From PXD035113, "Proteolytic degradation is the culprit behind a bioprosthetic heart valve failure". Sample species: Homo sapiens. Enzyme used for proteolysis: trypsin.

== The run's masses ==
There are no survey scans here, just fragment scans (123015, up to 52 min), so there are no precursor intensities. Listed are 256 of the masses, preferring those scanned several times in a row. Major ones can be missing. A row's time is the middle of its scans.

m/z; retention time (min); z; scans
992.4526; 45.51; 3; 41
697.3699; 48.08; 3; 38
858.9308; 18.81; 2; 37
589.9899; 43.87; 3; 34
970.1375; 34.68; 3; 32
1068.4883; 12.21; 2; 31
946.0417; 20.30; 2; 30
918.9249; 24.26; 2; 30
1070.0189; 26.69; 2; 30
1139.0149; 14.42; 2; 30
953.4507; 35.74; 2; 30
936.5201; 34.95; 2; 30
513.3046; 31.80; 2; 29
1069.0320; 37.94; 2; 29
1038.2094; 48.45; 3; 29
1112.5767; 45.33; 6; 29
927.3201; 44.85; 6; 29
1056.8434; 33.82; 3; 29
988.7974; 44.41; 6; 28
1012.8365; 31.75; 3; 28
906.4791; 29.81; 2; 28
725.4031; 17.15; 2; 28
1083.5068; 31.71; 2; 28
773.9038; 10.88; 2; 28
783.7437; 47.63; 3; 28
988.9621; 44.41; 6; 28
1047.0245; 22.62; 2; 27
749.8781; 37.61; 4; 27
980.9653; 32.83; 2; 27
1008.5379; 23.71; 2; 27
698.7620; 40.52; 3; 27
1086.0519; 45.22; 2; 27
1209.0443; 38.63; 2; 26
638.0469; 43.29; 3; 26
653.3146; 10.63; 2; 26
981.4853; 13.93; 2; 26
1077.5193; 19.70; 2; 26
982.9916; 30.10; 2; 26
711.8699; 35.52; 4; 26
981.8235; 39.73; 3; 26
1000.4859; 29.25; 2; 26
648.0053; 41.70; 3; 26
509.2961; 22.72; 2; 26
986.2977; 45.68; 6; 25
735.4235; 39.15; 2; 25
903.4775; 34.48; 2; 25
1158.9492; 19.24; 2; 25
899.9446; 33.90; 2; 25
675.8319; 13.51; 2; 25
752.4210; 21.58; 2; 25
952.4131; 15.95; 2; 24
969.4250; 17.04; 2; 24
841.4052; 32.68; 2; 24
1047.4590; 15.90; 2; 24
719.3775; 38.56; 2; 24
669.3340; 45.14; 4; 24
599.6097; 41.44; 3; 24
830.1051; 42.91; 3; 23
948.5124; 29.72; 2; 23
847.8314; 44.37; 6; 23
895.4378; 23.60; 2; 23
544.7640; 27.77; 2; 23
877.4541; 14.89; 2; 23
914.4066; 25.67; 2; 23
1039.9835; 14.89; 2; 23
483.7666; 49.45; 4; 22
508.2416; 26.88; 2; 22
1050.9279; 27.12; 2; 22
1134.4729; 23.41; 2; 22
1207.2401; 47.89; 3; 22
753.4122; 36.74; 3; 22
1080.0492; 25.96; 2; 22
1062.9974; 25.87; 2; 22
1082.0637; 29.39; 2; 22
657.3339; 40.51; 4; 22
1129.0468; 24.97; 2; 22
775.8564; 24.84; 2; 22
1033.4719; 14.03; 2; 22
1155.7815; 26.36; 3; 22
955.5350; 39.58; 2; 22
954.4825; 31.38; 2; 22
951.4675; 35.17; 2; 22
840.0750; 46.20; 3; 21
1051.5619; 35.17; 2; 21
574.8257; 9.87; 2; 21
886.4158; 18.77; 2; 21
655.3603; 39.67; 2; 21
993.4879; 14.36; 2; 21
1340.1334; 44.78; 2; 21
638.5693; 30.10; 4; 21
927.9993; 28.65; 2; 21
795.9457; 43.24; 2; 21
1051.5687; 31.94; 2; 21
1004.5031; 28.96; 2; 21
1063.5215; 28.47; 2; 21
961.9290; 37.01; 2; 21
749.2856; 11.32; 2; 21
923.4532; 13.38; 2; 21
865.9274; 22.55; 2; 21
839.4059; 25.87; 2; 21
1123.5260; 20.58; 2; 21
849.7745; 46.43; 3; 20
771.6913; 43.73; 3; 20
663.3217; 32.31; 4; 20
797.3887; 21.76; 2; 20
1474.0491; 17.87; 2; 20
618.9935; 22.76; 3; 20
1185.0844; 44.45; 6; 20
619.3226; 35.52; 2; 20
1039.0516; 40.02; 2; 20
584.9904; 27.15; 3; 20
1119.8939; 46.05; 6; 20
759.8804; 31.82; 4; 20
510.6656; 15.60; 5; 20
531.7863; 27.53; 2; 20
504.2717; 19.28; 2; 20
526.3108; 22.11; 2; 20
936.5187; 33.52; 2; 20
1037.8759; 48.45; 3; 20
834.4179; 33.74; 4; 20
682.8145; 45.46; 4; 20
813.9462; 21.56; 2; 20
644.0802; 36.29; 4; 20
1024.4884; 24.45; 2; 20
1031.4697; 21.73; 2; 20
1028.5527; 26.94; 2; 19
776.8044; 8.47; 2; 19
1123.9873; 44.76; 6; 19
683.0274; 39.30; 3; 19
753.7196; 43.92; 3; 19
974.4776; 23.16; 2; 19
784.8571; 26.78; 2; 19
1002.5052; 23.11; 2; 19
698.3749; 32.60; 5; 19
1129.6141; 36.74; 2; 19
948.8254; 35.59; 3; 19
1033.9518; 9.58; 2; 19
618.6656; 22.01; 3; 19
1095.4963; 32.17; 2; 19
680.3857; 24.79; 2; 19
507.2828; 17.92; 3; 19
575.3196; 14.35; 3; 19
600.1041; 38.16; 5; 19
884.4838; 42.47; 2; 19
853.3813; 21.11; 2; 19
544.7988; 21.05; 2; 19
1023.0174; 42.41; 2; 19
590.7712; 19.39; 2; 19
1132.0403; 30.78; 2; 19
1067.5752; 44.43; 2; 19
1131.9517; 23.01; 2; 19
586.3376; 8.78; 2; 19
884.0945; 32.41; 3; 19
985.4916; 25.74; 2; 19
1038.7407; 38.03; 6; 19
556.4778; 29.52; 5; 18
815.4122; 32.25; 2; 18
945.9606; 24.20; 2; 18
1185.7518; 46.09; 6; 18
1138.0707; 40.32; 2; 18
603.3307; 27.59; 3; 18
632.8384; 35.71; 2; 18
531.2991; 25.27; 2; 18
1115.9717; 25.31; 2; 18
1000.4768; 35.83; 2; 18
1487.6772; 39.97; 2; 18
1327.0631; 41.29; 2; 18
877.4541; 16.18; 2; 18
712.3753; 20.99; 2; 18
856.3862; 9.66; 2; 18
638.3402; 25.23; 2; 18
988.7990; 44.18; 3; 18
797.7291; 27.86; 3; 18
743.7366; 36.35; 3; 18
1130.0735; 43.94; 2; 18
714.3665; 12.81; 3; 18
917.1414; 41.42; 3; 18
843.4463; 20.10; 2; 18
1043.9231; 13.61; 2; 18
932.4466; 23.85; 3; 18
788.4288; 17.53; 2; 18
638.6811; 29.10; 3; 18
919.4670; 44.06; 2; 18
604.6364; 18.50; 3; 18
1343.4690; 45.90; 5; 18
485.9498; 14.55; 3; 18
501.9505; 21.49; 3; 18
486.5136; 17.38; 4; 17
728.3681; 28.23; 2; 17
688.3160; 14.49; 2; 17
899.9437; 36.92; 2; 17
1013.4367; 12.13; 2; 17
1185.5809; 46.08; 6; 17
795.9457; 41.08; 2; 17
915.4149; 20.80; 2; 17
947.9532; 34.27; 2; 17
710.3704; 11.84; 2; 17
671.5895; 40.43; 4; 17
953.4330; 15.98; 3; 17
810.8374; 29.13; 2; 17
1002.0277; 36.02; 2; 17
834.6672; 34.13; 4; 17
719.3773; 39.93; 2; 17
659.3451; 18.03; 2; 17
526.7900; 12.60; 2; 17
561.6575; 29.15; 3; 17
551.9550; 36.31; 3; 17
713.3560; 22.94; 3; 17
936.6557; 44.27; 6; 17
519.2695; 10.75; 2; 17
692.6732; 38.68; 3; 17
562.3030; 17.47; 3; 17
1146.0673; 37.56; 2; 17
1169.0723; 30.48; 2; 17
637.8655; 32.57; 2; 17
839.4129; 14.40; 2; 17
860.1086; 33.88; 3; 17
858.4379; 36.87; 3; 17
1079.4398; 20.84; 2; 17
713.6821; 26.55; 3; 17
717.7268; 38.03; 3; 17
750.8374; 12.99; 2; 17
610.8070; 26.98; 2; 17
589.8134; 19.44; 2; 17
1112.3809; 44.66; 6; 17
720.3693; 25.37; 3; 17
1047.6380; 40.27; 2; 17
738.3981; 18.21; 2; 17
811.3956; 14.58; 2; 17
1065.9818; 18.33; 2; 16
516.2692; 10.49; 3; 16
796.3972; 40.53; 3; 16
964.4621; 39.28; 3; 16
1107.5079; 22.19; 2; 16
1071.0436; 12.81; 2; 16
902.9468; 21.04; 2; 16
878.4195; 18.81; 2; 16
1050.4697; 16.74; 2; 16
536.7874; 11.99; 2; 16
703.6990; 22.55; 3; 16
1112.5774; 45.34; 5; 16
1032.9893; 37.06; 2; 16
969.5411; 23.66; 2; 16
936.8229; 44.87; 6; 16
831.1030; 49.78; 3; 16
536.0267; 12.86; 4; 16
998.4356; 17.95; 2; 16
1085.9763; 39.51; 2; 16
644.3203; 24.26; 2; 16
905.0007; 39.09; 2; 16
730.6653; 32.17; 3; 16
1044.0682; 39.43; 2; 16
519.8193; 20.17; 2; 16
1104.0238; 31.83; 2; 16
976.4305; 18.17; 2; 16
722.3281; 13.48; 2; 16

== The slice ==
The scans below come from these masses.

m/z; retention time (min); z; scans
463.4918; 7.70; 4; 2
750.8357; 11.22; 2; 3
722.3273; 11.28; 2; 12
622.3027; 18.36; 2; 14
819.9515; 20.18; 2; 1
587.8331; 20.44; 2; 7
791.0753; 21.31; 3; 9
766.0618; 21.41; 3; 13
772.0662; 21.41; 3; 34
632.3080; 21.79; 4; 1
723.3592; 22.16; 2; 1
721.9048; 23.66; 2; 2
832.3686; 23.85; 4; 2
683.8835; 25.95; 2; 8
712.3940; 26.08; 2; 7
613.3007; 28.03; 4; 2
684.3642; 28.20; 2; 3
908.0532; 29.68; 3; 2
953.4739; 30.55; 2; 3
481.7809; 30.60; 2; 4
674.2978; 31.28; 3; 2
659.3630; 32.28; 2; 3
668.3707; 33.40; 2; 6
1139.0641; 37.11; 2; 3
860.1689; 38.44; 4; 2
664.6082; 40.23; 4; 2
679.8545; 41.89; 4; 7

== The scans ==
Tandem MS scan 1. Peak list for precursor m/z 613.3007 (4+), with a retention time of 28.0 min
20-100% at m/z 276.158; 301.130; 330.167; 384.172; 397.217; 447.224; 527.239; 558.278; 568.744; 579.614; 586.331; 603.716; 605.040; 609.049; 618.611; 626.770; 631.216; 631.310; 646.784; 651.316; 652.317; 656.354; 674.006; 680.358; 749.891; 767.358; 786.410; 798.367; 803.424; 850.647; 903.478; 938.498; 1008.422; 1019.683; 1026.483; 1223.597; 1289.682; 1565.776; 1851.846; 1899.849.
Annotation: y2 = 276.158, y8 = 938.498, y12 2+ = 749.891, b2 = 301.130, b10 2+ = 626.770, b14 3+ = 579.614, b15 = 1851.846, p-NH3 4+ = 609.049
Peptide: HYLETGNHWNIFHSDPLIEK
Certainty: 65%

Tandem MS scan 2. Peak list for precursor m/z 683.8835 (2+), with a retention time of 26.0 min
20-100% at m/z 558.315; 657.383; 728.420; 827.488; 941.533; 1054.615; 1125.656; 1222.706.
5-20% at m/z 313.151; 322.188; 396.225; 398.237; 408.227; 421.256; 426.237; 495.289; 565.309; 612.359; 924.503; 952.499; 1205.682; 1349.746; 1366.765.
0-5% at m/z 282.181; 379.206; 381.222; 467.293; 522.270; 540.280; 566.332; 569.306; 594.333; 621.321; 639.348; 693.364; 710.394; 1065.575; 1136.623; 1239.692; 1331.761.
Annotation: y2 = 322.188, y3 = 421.256, y4 = 558.315, y5 = 657.383, y6 = 728.420, y7 = 827.488, y8 = 941.533, y9 = 1054.615, y10 = 1125.656, y11 = 1222.706, b4 = 313.151, b5 = 426.237, b6 = 540.280, b7 = 639.348, y8-NH3 = 924.503, y11-NH3 = 1205.682, b5-H2O = 408.227, b6-H2O = 522.270, b8-NH3 = 693.364, a5 = 398.237, p = 1366.765, internal PAI = 282.181, internal PAIN = 396.225, internal PAINVA = 566.332
Peptide: GSPAINVAVHVFR
Certainty: 99%

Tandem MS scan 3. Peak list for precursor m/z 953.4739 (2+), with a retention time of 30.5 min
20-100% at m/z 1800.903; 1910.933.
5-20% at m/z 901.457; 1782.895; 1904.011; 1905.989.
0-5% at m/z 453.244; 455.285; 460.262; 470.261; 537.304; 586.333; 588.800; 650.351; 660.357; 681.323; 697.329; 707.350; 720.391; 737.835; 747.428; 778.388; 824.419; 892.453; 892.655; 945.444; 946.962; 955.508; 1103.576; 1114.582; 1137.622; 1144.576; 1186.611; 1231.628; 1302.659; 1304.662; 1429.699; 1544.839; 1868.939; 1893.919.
Annotation: y6 = 720.391, y7 = 892.453, y10-NH3 = 1144.576
Peptide: EQLQDMGLVD(+57.02)LFSPEK
Certainty: 25%
Could also be: (+57.02)-EQLQDMGLVDLFSPEK [10%]
The doubt is over which residue is modified.

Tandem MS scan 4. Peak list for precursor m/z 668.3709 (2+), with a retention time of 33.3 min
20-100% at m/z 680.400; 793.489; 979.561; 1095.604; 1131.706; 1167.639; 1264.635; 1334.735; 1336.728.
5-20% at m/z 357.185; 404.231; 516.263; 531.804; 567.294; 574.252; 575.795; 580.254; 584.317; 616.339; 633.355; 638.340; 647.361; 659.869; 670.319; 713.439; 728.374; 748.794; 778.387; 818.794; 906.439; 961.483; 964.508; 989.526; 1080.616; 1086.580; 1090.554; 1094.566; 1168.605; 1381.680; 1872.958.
Annotation: y6 = 680.400, y7 = 793.489, y8 = 979.561, y9 = 1080.616, y10 = 1167.639, y10 2+ = 584.317, b10 = 1090.554, y9-H2O 2+ = 531.804, b6-H2O = 638.340
Peptide: APSTWLTAYVVK
Certainty: 99%

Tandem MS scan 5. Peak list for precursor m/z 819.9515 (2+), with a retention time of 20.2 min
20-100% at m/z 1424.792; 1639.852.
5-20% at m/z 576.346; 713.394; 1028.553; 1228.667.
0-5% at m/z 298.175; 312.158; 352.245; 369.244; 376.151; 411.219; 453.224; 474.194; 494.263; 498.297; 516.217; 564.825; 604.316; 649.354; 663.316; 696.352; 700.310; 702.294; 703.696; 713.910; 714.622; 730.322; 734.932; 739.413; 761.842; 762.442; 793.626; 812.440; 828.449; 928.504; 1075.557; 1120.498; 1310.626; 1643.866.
Annotation: y5 = 576.346, y7 = 828.449, y9 = 1028.553, y11 = 1228.667, y13 = 1424.792, y14 2+ = 762.442, b3 = 312.158, b4 = 411.219, b5-H2O = 494.263, internal PVT = 298.175
Peptide: DVPVTVTVHDFPGKK
Certainty: 90%

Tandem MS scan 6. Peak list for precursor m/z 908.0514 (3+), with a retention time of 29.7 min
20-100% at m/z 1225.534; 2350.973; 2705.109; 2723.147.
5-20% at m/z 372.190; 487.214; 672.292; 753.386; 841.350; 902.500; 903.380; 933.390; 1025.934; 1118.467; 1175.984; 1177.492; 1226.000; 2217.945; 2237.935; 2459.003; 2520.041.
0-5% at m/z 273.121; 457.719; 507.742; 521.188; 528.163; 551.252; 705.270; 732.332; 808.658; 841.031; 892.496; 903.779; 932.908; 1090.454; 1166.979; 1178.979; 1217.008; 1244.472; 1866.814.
Annotation: y6 = 753.386, y8 2+ = 507.742, y9 2+ = 551.252, y15 2+ = 932.908, y16 2+ = 1025.934, y18 2+ = 1118.467, y19 = 2350.973, y19 2+ = 1175.984, y20 2+ = 1225.534, y21 3+ = 841.031, b3 = 273.121, b4 = 372.190, b5 = 487.214, b7 = 672.292, y18-H2O = 2217.945, y19-H2O 2+ = 1166.979, y20-NH3 2+ = 1217.008, b8-NH3 = 841.350, b11-NH3 = 1244.472
Peptide: SNAVDGQWGC(+57.02)WSSWSTC(+57.02)DATYKR
Certainty: 90%

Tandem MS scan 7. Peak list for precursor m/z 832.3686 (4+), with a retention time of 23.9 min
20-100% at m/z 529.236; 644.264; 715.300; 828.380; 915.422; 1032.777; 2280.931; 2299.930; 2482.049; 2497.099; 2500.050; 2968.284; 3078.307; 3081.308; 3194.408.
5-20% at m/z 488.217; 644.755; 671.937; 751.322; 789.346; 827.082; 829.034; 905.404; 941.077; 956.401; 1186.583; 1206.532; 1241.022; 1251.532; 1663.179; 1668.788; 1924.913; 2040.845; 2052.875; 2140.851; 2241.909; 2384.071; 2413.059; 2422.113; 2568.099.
Annotation: y5 = 644.264, y6 = 715.300, y7 = 828.380, y8 = 915.422, y11 = 1186.583, y25 = 2968.284, y26 3+ = 1032.777, b4 = 488.217, b10 2+ = 644.755, b17 = 2140.851, b18 = 2241.909, b20 2+ = 1206.532, y4-H2O = 529.236, y26-H2O = 3078.307, b19-H2O = 2280.931, b21-NH3 = 2482.049, b21-H2O 2+ = 1241.022
Peptide: MVQEQC(+57.02)C(+57.02)HSQLEELHC(+57.02)ATGISLAN(-17.03)EQDR
Certainty: 35%

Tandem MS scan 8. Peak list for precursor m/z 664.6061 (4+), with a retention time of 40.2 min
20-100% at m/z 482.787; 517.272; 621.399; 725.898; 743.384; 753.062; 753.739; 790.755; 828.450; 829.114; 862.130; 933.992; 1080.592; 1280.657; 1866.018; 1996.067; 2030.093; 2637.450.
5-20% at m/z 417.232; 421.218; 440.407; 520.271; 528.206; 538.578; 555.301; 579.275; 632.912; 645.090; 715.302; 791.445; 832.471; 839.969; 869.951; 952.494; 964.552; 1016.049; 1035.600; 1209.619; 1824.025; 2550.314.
Annotation: y5 = 621.399, y8 = 952.494, y9 = 1080.592, y10 = 1209.619, y11 = 1280.657, y13 2+ = 725.898, y17 = 1866.018, y20 3+ = 753.062, y21 3+ = 790.755, y22 3+ = 828.450, y23 3+ = 862.130
Peptide: ATLLDIYKTGEAVAEKDSEITFIK
Certainty: 90%

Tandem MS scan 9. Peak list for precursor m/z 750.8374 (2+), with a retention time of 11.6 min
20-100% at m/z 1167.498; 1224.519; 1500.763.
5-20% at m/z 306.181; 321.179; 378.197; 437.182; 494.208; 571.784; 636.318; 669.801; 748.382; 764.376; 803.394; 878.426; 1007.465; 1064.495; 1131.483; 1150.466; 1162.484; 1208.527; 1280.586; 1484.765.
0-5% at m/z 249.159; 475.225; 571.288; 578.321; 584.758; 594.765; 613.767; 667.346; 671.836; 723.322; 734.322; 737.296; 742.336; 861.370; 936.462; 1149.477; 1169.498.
Annotation: y3 = 321.179, y6 = 636.318, y7 = 764.376, y8 = 878.426, y9 = 1007.465, y10 = 1167.498, y11 = 1280.586, b3 = 494.208, b5 = 737.296, y10-H2O = 1149.477, y10-NH3 = 1150.466, b9-H2O = 1162.484, a2 = 306.181, p-NH3 2+ = 742.336
Peptide: (+57.02)-YIC(+57.02)ENQDSISSK
Certainty: 75%

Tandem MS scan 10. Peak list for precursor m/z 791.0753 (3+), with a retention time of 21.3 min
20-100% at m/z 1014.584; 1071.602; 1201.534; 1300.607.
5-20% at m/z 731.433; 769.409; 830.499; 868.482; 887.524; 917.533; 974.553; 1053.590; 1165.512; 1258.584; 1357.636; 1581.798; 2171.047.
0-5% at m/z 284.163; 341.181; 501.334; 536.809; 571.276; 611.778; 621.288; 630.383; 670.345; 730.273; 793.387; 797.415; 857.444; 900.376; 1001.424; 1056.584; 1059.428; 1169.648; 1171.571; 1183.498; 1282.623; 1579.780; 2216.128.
Annotation: y4 = 501.334, y5 = 630.383, y6 = 731.433, y7 = 830.499, y8 = 887.524, y9 = 974.553, y10 = 1071.602, y21 = 2171.047, b8 = 797.415, b12 = 1201.534, b13 = 1300.607, y10-H2O = 1053.590, b3-H2O = 284.163, internal VPSG = 341.181, internal PSGVTE = 571.276
Peptide: VTTVASHTSDSDVPSGVTEVVVK(+57.02)
Certainty: 15%
Could also be: VTTVASHTSDSDVPSGVTE(+57.02)VVVK [15%]
The doubt is over which residue is modified.

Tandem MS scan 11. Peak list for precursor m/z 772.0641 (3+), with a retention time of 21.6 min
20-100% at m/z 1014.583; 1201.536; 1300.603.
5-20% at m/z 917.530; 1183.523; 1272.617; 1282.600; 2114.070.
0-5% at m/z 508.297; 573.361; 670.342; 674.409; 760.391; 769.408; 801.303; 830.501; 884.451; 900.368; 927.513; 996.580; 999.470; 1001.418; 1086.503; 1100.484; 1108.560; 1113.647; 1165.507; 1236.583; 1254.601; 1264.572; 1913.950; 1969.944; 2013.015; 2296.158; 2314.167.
Annotation: y5 = 573.361, y6 = 674.409, y8 = 830.501, y9 = 917.530, y10 = 1014.583, y11 = 1113.647, y19 = 1913.950, y20 = 2013.015, y21 = 2114.070, b9 = 884.451, b10 = 999.470, b11 = 1086.503, b12 = 1201.536, b13 = 1300.603, b20 = 1969.944, y10-H2O = 996.580, b12-H2O = 1183.523, b13-H2O = 1282.600, p = 2314.167
Peptide: VTTVASHTSDSDVPSGVTEVVVK
Certainty: 99%

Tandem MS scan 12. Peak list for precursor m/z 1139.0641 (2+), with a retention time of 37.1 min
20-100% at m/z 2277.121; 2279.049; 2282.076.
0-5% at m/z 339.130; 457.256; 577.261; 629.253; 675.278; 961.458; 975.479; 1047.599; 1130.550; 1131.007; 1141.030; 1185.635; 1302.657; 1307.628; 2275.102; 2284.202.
Annotation: y11 = 1302.657, b5 = 577.261, b9 = 975.479, b11 = 1185.635, p-NH3 2+ = 1130.550, p = 2277.121
Peptide: QGYDLSPLTPLSELSVQC(+57.02)NR
Certainty: 60%

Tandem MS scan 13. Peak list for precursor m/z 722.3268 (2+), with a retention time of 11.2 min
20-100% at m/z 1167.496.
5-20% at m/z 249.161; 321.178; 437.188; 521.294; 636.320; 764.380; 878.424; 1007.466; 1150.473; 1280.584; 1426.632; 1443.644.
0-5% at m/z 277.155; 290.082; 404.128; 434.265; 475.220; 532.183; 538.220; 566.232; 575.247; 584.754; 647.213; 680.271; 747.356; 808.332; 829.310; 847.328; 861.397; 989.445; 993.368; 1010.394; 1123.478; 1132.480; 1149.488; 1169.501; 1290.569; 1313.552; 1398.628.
Annotation: y3 = 321.178, y4 = 434.265, y5 = 521.294, y6 = 636.320, y7 = 764.380, y8 = 878.424, y9 = 1007.466, y10 = 1167.496, y11 = 1280.584, b2 = 277.155, b3 = 437.188, b4 = 566.232, b5 = 680.271, b6 = 808.332, b8 = 1010.394, b9 = 1123.478, y7-NH3 = 747.356, y8-NH3 = 861.397, y9-H2O = 989.445, y10-H2O = 1149.488, y10-NH3 = 1150.473, y10-H2O 2+ = 575.247, b8-NH3 = 993.368, a2 = 249.161, p = 1443.644, internal C(+57.02)E = 290.082, internal C(+57.02)EN = 404.128, internal C(+57.02)ENQ = 532.183
Peptide: YIC(+57.02)ENQDSISSK
Certainty: 99%

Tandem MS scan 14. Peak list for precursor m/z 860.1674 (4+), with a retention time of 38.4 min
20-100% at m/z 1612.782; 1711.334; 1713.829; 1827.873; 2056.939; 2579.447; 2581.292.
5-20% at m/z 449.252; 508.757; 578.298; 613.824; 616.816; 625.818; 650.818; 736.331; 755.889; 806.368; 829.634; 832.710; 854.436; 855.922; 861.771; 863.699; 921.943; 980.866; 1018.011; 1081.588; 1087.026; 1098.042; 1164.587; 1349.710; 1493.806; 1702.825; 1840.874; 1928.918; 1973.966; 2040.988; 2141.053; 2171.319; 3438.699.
Annotation: y8 2+ = 508.757, y10 2+ = 613.824, y14 = 1612.782, y15 = 1713.829, y17 = 1928.918, p-NH3 4+ = 855.922
Peptide: (-17.03)-QTNVLM(+15.99)HFPLSLESQTPSSDPLSC(+57.02)QFLHPK
Certainty: 60%

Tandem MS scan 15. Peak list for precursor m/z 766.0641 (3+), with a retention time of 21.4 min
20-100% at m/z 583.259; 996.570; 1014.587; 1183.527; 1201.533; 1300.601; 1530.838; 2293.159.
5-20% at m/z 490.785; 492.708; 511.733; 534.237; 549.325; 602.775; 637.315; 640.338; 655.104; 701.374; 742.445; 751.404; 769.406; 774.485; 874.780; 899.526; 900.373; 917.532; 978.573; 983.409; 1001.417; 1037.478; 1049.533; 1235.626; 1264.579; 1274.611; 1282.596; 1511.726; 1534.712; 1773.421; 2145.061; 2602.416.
Annotation: y9 = 899.526, y10 = 996.570, b12 = 1201.533, b13 = 1300.601, y10-H2O = 978.573, y13-H2O 2+ = 640.338, b12-H2O = 1183.527, b13-H2O = 1282.596
Peptide: VTTVASHTSDSDVPSGVT(-18.01)EVVVK
Certainty: 10%
Could also be: VTTVASHTSDSDVPS(-18.01)GVTEVVVK [10%]; VTTVASHTSDSDVPSGVTE(-18.01)VVVK [5%]
The doubt is over which residue is modified.

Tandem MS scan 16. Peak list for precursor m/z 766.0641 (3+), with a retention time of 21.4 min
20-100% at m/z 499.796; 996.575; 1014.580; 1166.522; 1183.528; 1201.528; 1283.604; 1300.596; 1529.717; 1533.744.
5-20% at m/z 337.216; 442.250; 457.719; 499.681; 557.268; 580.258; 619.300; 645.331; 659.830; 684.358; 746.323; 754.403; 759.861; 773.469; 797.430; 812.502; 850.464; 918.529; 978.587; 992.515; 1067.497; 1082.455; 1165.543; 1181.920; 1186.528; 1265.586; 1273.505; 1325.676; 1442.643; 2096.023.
Annotation: no assignments
Peptide: no peptide assigned

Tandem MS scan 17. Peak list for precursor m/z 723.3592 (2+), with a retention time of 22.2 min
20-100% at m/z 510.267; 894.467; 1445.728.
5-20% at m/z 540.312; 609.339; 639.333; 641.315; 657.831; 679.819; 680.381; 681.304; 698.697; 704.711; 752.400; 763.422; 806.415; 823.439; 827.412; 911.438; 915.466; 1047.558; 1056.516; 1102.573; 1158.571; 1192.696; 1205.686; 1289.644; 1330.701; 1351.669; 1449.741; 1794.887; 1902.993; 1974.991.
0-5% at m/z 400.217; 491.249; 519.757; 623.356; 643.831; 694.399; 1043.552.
Annotation: y6 = 752.400, y7 = 915.466, y8 = 1043.552, y9 = 1158.571, y10 = 1289.644, p = 1445.728
Peptide: (+57.02)-VMDKYTFELSR
Certainty: 35%

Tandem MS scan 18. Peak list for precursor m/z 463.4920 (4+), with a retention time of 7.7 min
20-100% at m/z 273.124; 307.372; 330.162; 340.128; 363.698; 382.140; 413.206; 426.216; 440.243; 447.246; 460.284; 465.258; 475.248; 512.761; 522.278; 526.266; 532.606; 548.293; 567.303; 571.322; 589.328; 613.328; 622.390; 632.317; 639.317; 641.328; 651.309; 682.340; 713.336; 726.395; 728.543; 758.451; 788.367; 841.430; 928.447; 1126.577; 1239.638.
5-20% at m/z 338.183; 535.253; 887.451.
Annotation: y4 = 460.284, y5 = 589.328, y6 = 726.395, y6 2+ = 363.698, y7 = 841.430, y8 = 928.447, b3 = 338.183, b6 = 713.336, y5-H2O = 571.322, y9-NH3 2+ = 512.761, internal PISD = 413.206
Peptide: THVTHHPISDHEATLR
Certainty: 45%
Could also be: THVTHHPLSDHEATLR [45%]
Mass alone cannot separate the I and L versions.

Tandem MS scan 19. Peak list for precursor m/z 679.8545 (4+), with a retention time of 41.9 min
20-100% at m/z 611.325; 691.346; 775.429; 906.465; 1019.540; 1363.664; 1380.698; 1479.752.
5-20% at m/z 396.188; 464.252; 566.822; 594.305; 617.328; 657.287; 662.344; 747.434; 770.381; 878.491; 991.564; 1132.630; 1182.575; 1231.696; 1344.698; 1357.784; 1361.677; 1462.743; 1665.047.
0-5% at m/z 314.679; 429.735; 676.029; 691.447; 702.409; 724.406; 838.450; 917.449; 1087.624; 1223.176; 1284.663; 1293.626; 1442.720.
Annotation: y7 = 878.491, y8 = 991.564, y12 2+ = 691.346, y22 2+ = 1284.663, b9 = 1132.630, b9 2+ = 566.822, y11-NH3 = 1293.626, y12-H2O = 1363.664
Peptide: FEIKITFRPDSADGM(+15.99)LLYNGQKR with an M+1 precursor
Certainty: 55%

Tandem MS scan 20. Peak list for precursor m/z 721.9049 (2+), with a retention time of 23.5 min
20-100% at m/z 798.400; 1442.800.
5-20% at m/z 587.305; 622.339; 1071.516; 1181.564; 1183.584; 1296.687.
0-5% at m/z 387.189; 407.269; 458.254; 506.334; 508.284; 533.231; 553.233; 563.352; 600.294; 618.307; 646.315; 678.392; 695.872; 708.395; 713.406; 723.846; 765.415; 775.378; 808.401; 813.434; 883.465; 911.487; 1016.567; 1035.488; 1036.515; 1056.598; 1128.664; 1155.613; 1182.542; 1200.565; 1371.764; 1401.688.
Annotation: no assignments
Peptide: no peptide assigned

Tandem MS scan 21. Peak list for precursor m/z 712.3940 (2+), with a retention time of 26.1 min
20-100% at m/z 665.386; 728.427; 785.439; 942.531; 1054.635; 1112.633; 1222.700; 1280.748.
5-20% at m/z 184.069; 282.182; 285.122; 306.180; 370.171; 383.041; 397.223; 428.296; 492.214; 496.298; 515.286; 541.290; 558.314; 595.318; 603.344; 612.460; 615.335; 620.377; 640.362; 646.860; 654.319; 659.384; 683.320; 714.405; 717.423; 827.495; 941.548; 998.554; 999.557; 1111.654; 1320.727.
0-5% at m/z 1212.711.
Annotation: no assignments
Peptide: none found

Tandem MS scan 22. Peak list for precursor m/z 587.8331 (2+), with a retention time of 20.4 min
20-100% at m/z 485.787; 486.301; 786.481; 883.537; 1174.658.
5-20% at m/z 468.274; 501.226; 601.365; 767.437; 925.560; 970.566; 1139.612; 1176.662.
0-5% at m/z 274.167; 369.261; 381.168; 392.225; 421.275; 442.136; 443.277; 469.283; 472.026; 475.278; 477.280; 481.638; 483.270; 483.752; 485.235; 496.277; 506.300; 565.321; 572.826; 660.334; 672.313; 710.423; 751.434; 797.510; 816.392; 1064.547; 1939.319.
Annotation: y5 = 601.365, y6 = 786.481, y7 = 883.537, y8 = 970.566, y8 2+ = 485.787, y3-H2O = 369.261, p = 1174.658, internal SPK(+57.02)D = 485.235
Peptide: GFSPK(+57.02)DVLVR
Certainty: 40%

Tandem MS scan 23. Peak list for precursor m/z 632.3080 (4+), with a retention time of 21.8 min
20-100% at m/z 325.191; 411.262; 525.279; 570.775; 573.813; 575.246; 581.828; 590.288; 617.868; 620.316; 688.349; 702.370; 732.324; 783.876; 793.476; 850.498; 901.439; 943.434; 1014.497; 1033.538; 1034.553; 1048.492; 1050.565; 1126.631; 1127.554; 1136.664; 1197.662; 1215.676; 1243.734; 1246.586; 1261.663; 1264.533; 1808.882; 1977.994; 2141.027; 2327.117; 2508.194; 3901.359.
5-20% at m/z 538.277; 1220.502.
Annotation: y9 2+ = 570.775, y13 2+ = 783.876, y17 = 1977.994, y18 = 2141.027, y19 = 2327.117, b8-NH3 = 943.434
Peptide: QAWYRPASPESLHYHLC(+57.02)SAPR
Certainty: 90%

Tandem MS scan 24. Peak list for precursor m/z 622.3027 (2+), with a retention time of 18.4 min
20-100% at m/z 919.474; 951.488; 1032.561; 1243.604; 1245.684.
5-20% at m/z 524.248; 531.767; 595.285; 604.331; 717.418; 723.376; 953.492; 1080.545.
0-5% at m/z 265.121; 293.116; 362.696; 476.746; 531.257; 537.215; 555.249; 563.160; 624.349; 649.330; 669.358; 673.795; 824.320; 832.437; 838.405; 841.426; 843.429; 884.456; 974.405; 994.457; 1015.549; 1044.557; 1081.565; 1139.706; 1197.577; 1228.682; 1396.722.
Annotation: y4 = 524.248, y5 = 595.285, y6 = 723.376, y7 = 838.405, y8 = 951.488, y9 = 1080.545, b2 = 293.116, b5 = 649.330, y9-H2O 2+ = 531.767, a2 = 265.121, p = 1243.604
Peptide: YELDKAFSDR
Certainty: 99%

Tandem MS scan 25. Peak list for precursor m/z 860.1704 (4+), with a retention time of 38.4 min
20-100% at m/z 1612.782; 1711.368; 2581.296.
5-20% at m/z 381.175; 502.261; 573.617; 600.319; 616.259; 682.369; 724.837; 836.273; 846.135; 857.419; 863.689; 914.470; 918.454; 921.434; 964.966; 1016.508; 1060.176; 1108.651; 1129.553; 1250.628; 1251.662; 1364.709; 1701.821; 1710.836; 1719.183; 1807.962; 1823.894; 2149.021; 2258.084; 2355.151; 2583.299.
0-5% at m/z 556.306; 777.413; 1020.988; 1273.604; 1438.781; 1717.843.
Annotation: y8 = 1016.508, y14 = 1612.782, y15 2+ = 857.419, y17 2+ = 964.966, y20 = 2258.084, y20 2+ = 1129.553, y16-H2O = 1823.894
Peptide: (-17.03)-QTNVLM(+15.99)HFPLSLESQTPSSDPLSC(+57.02)QFLHPK
Certainty: 60%

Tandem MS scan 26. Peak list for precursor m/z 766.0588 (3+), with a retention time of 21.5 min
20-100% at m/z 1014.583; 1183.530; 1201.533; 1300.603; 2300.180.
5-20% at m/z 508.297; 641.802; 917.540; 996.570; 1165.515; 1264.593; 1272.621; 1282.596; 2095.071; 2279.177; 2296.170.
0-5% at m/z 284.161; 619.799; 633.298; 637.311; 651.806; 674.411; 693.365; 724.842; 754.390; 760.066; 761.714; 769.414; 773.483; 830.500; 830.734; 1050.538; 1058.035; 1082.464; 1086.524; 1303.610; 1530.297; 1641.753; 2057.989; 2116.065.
Annotation: no assignments
Peptide: unidentified

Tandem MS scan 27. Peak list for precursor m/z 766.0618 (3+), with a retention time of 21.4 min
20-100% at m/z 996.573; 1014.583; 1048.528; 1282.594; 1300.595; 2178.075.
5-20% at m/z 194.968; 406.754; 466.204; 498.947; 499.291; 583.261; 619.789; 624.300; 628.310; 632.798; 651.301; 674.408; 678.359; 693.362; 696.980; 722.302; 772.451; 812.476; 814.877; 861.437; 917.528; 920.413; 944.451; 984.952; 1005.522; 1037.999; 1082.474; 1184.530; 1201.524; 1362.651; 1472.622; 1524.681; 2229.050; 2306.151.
Annotation: no assignments
Peptide: unidentified

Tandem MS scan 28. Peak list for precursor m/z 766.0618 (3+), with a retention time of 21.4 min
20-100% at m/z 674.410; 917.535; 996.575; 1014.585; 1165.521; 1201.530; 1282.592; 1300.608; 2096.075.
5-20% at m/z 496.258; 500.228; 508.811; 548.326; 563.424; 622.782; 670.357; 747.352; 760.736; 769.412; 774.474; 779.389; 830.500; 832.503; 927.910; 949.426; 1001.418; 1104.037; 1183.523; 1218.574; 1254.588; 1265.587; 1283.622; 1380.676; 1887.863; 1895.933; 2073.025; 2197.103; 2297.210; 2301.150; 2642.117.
Annotation: no assignments
Peptide: no confident match

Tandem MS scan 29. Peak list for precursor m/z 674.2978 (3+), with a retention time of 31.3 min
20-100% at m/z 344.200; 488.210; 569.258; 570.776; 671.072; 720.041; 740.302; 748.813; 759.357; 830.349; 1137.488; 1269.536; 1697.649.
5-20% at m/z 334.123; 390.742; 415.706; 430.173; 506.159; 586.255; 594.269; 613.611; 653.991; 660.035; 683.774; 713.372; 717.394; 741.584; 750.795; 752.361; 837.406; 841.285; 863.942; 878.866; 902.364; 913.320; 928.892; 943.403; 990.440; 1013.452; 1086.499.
Annotation: y7 = 759.357, y8 2+ = 415.706, y9 = 990.440, y10 = 1137.488, y10 2+ = 569.258, y13 2+ = 748.813, y14 2+ = 830.349, y13-NH3 2+ = 740.302, y16-NH3 2+ = 928.892, b3-H2O = 344.200, b8-H2O = 1013.452
Peptide: FTIYNNMFC(+57.02)AGFHEGGR
Certainty: 90%

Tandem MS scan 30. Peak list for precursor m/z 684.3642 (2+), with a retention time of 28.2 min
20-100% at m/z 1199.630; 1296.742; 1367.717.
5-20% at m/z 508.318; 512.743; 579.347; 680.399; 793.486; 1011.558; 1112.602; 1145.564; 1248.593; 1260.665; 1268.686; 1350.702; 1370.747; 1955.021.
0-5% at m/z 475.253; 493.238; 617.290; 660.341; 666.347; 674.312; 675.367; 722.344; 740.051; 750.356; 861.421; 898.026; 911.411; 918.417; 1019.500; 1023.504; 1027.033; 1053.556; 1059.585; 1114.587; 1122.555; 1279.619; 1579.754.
Against scan 4, the neutral mass is about 31.99 Da heavier. The peaks in common include that scan's y6 and y7. Shifted by that mass: that scan's b10 to 1122.555, y8 to 1011.558, y9 to 1112.602, y10 to 1199.630.
Annotation: y4 = 508.318, y5 = 579.347, y6 = 680.399, y7 = 793.486, y8 = 1011.558, y9 = 1112.602, y10 = 1199.630, b10 = 1122.555, p-H2O 2+ = 675.367
Peptide: APSTW(+31.99)LTAYVVK
Certainty: 90%

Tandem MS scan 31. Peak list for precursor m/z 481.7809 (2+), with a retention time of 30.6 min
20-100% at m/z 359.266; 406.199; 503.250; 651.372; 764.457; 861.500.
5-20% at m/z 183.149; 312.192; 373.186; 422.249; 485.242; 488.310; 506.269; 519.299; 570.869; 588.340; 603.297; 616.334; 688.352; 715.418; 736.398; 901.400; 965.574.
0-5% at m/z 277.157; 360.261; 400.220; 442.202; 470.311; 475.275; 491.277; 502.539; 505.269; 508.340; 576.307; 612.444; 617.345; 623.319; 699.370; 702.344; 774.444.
Annotation: y3 = 359.266, y4 = 488.310, y5 = 651.372, y6 = 764.457, b3 = 312.192, y7-H2O 2+ = 422.249, b6-H2O = 699.370, internal LY = 277.157, internal LYE = 406.199, internal PLYE = 503.250, internal YELV = 505.269, internal PLYEL = 616.334
Peptide: TPLYELVK
Certainty: 99%

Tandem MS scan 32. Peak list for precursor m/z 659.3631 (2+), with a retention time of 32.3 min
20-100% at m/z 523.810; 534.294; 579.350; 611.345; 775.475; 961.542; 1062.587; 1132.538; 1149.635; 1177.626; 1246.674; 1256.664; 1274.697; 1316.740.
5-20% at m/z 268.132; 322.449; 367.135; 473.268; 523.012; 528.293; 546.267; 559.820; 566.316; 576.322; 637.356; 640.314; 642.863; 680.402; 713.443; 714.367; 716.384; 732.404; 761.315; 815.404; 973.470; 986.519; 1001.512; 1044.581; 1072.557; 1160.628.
Relative to scan 4, this peptide measures about 18.02 Da lighter. Shifted by that mass: scan 4's b10 to 1072.557, y7 to 775.475, y8 to 961.542, y9 to 1062.587, y10 to 1149.635.
Annotation: y5 = 579.350, y7 = 775.475, y8 = 961.542, y9 = 1062.587, y10 = 1149.635, y11 = 1246.674, b9 = 973.470, b10 = 1072.557, y9-H2O = 1044.581, y10-H2O 2+ = 566.316
Peptide: APSTWLT(-18.01)AYVVK
Certainty: 55%

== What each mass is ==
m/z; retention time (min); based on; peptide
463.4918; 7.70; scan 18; THVTHHPISDHEATLR (I or L uncertain)
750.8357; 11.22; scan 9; (+57.02)-YIC(+57.02)ENQDSISSK (uncertain)
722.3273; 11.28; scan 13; YIC(+57.02)ENQDSISSK
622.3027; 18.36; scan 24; YELDKAFSDR
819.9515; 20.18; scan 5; DVPVTVTVHDFPGKK
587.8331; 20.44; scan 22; GFSPK(+57.02)DVLVR (only a guess)
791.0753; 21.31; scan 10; VTTVASHTSDSDVPSGVTEVVVK(+57.02) (only a guess)
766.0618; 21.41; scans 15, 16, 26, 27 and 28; VTTVASHTSDSDVPSGVT(-18.01)EVVVK (only a guess)
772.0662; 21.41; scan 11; VTTVASHTSDSDVPSGVTEVVVK
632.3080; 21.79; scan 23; QAWYRPASPESLHYHLC(+57.02)SAPR
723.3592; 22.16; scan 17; (+57.02)-VMDKYTFELSR (only a guess)
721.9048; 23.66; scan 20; unknown
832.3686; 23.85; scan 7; MVQEQC(+57.02)C(+57.02)HSQLEELHC(+57.02)ATGISLAN(-17.03)EQDR (only a guess)
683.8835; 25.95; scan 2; GSPAINVAVHVFR
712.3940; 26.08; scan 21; unknown
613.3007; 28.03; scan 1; HYLETGNHWNIFHSDPLIEK (uncertain)
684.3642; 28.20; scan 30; APSTW(+31.99)LTAYVVK
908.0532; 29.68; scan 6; SNAVDGQWGC(+57.02)WSSWSTC(+57.02)DATYKR
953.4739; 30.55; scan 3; EQLQDMGLVD(+57.02)LFSPEK (only a guess)
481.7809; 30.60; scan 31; TPLYELVK
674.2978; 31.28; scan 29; FTIYNNMFC(+57.02)AGFHEGGR
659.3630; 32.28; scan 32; APSTWLT(-18.01)AYVVK (uncertain)
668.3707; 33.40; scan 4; APSTWLTAYVVK
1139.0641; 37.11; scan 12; QGYDLSPLTPLSELSVQC(+57.02)NR (uncertain)
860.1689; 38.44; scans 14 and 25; (-17.03)-QTNVLM(+15.99)HFPLSLESQTPSSDPLSC(+57.02)QFLHPK (uncertain)
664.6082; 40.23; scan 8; ATLLDIYKTGEAVAEKDSEITFIK
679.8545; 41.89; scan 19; FEIKITFRPDSADGM(+15.99)LLYNGQKR with an M+1 precursor (uncertain)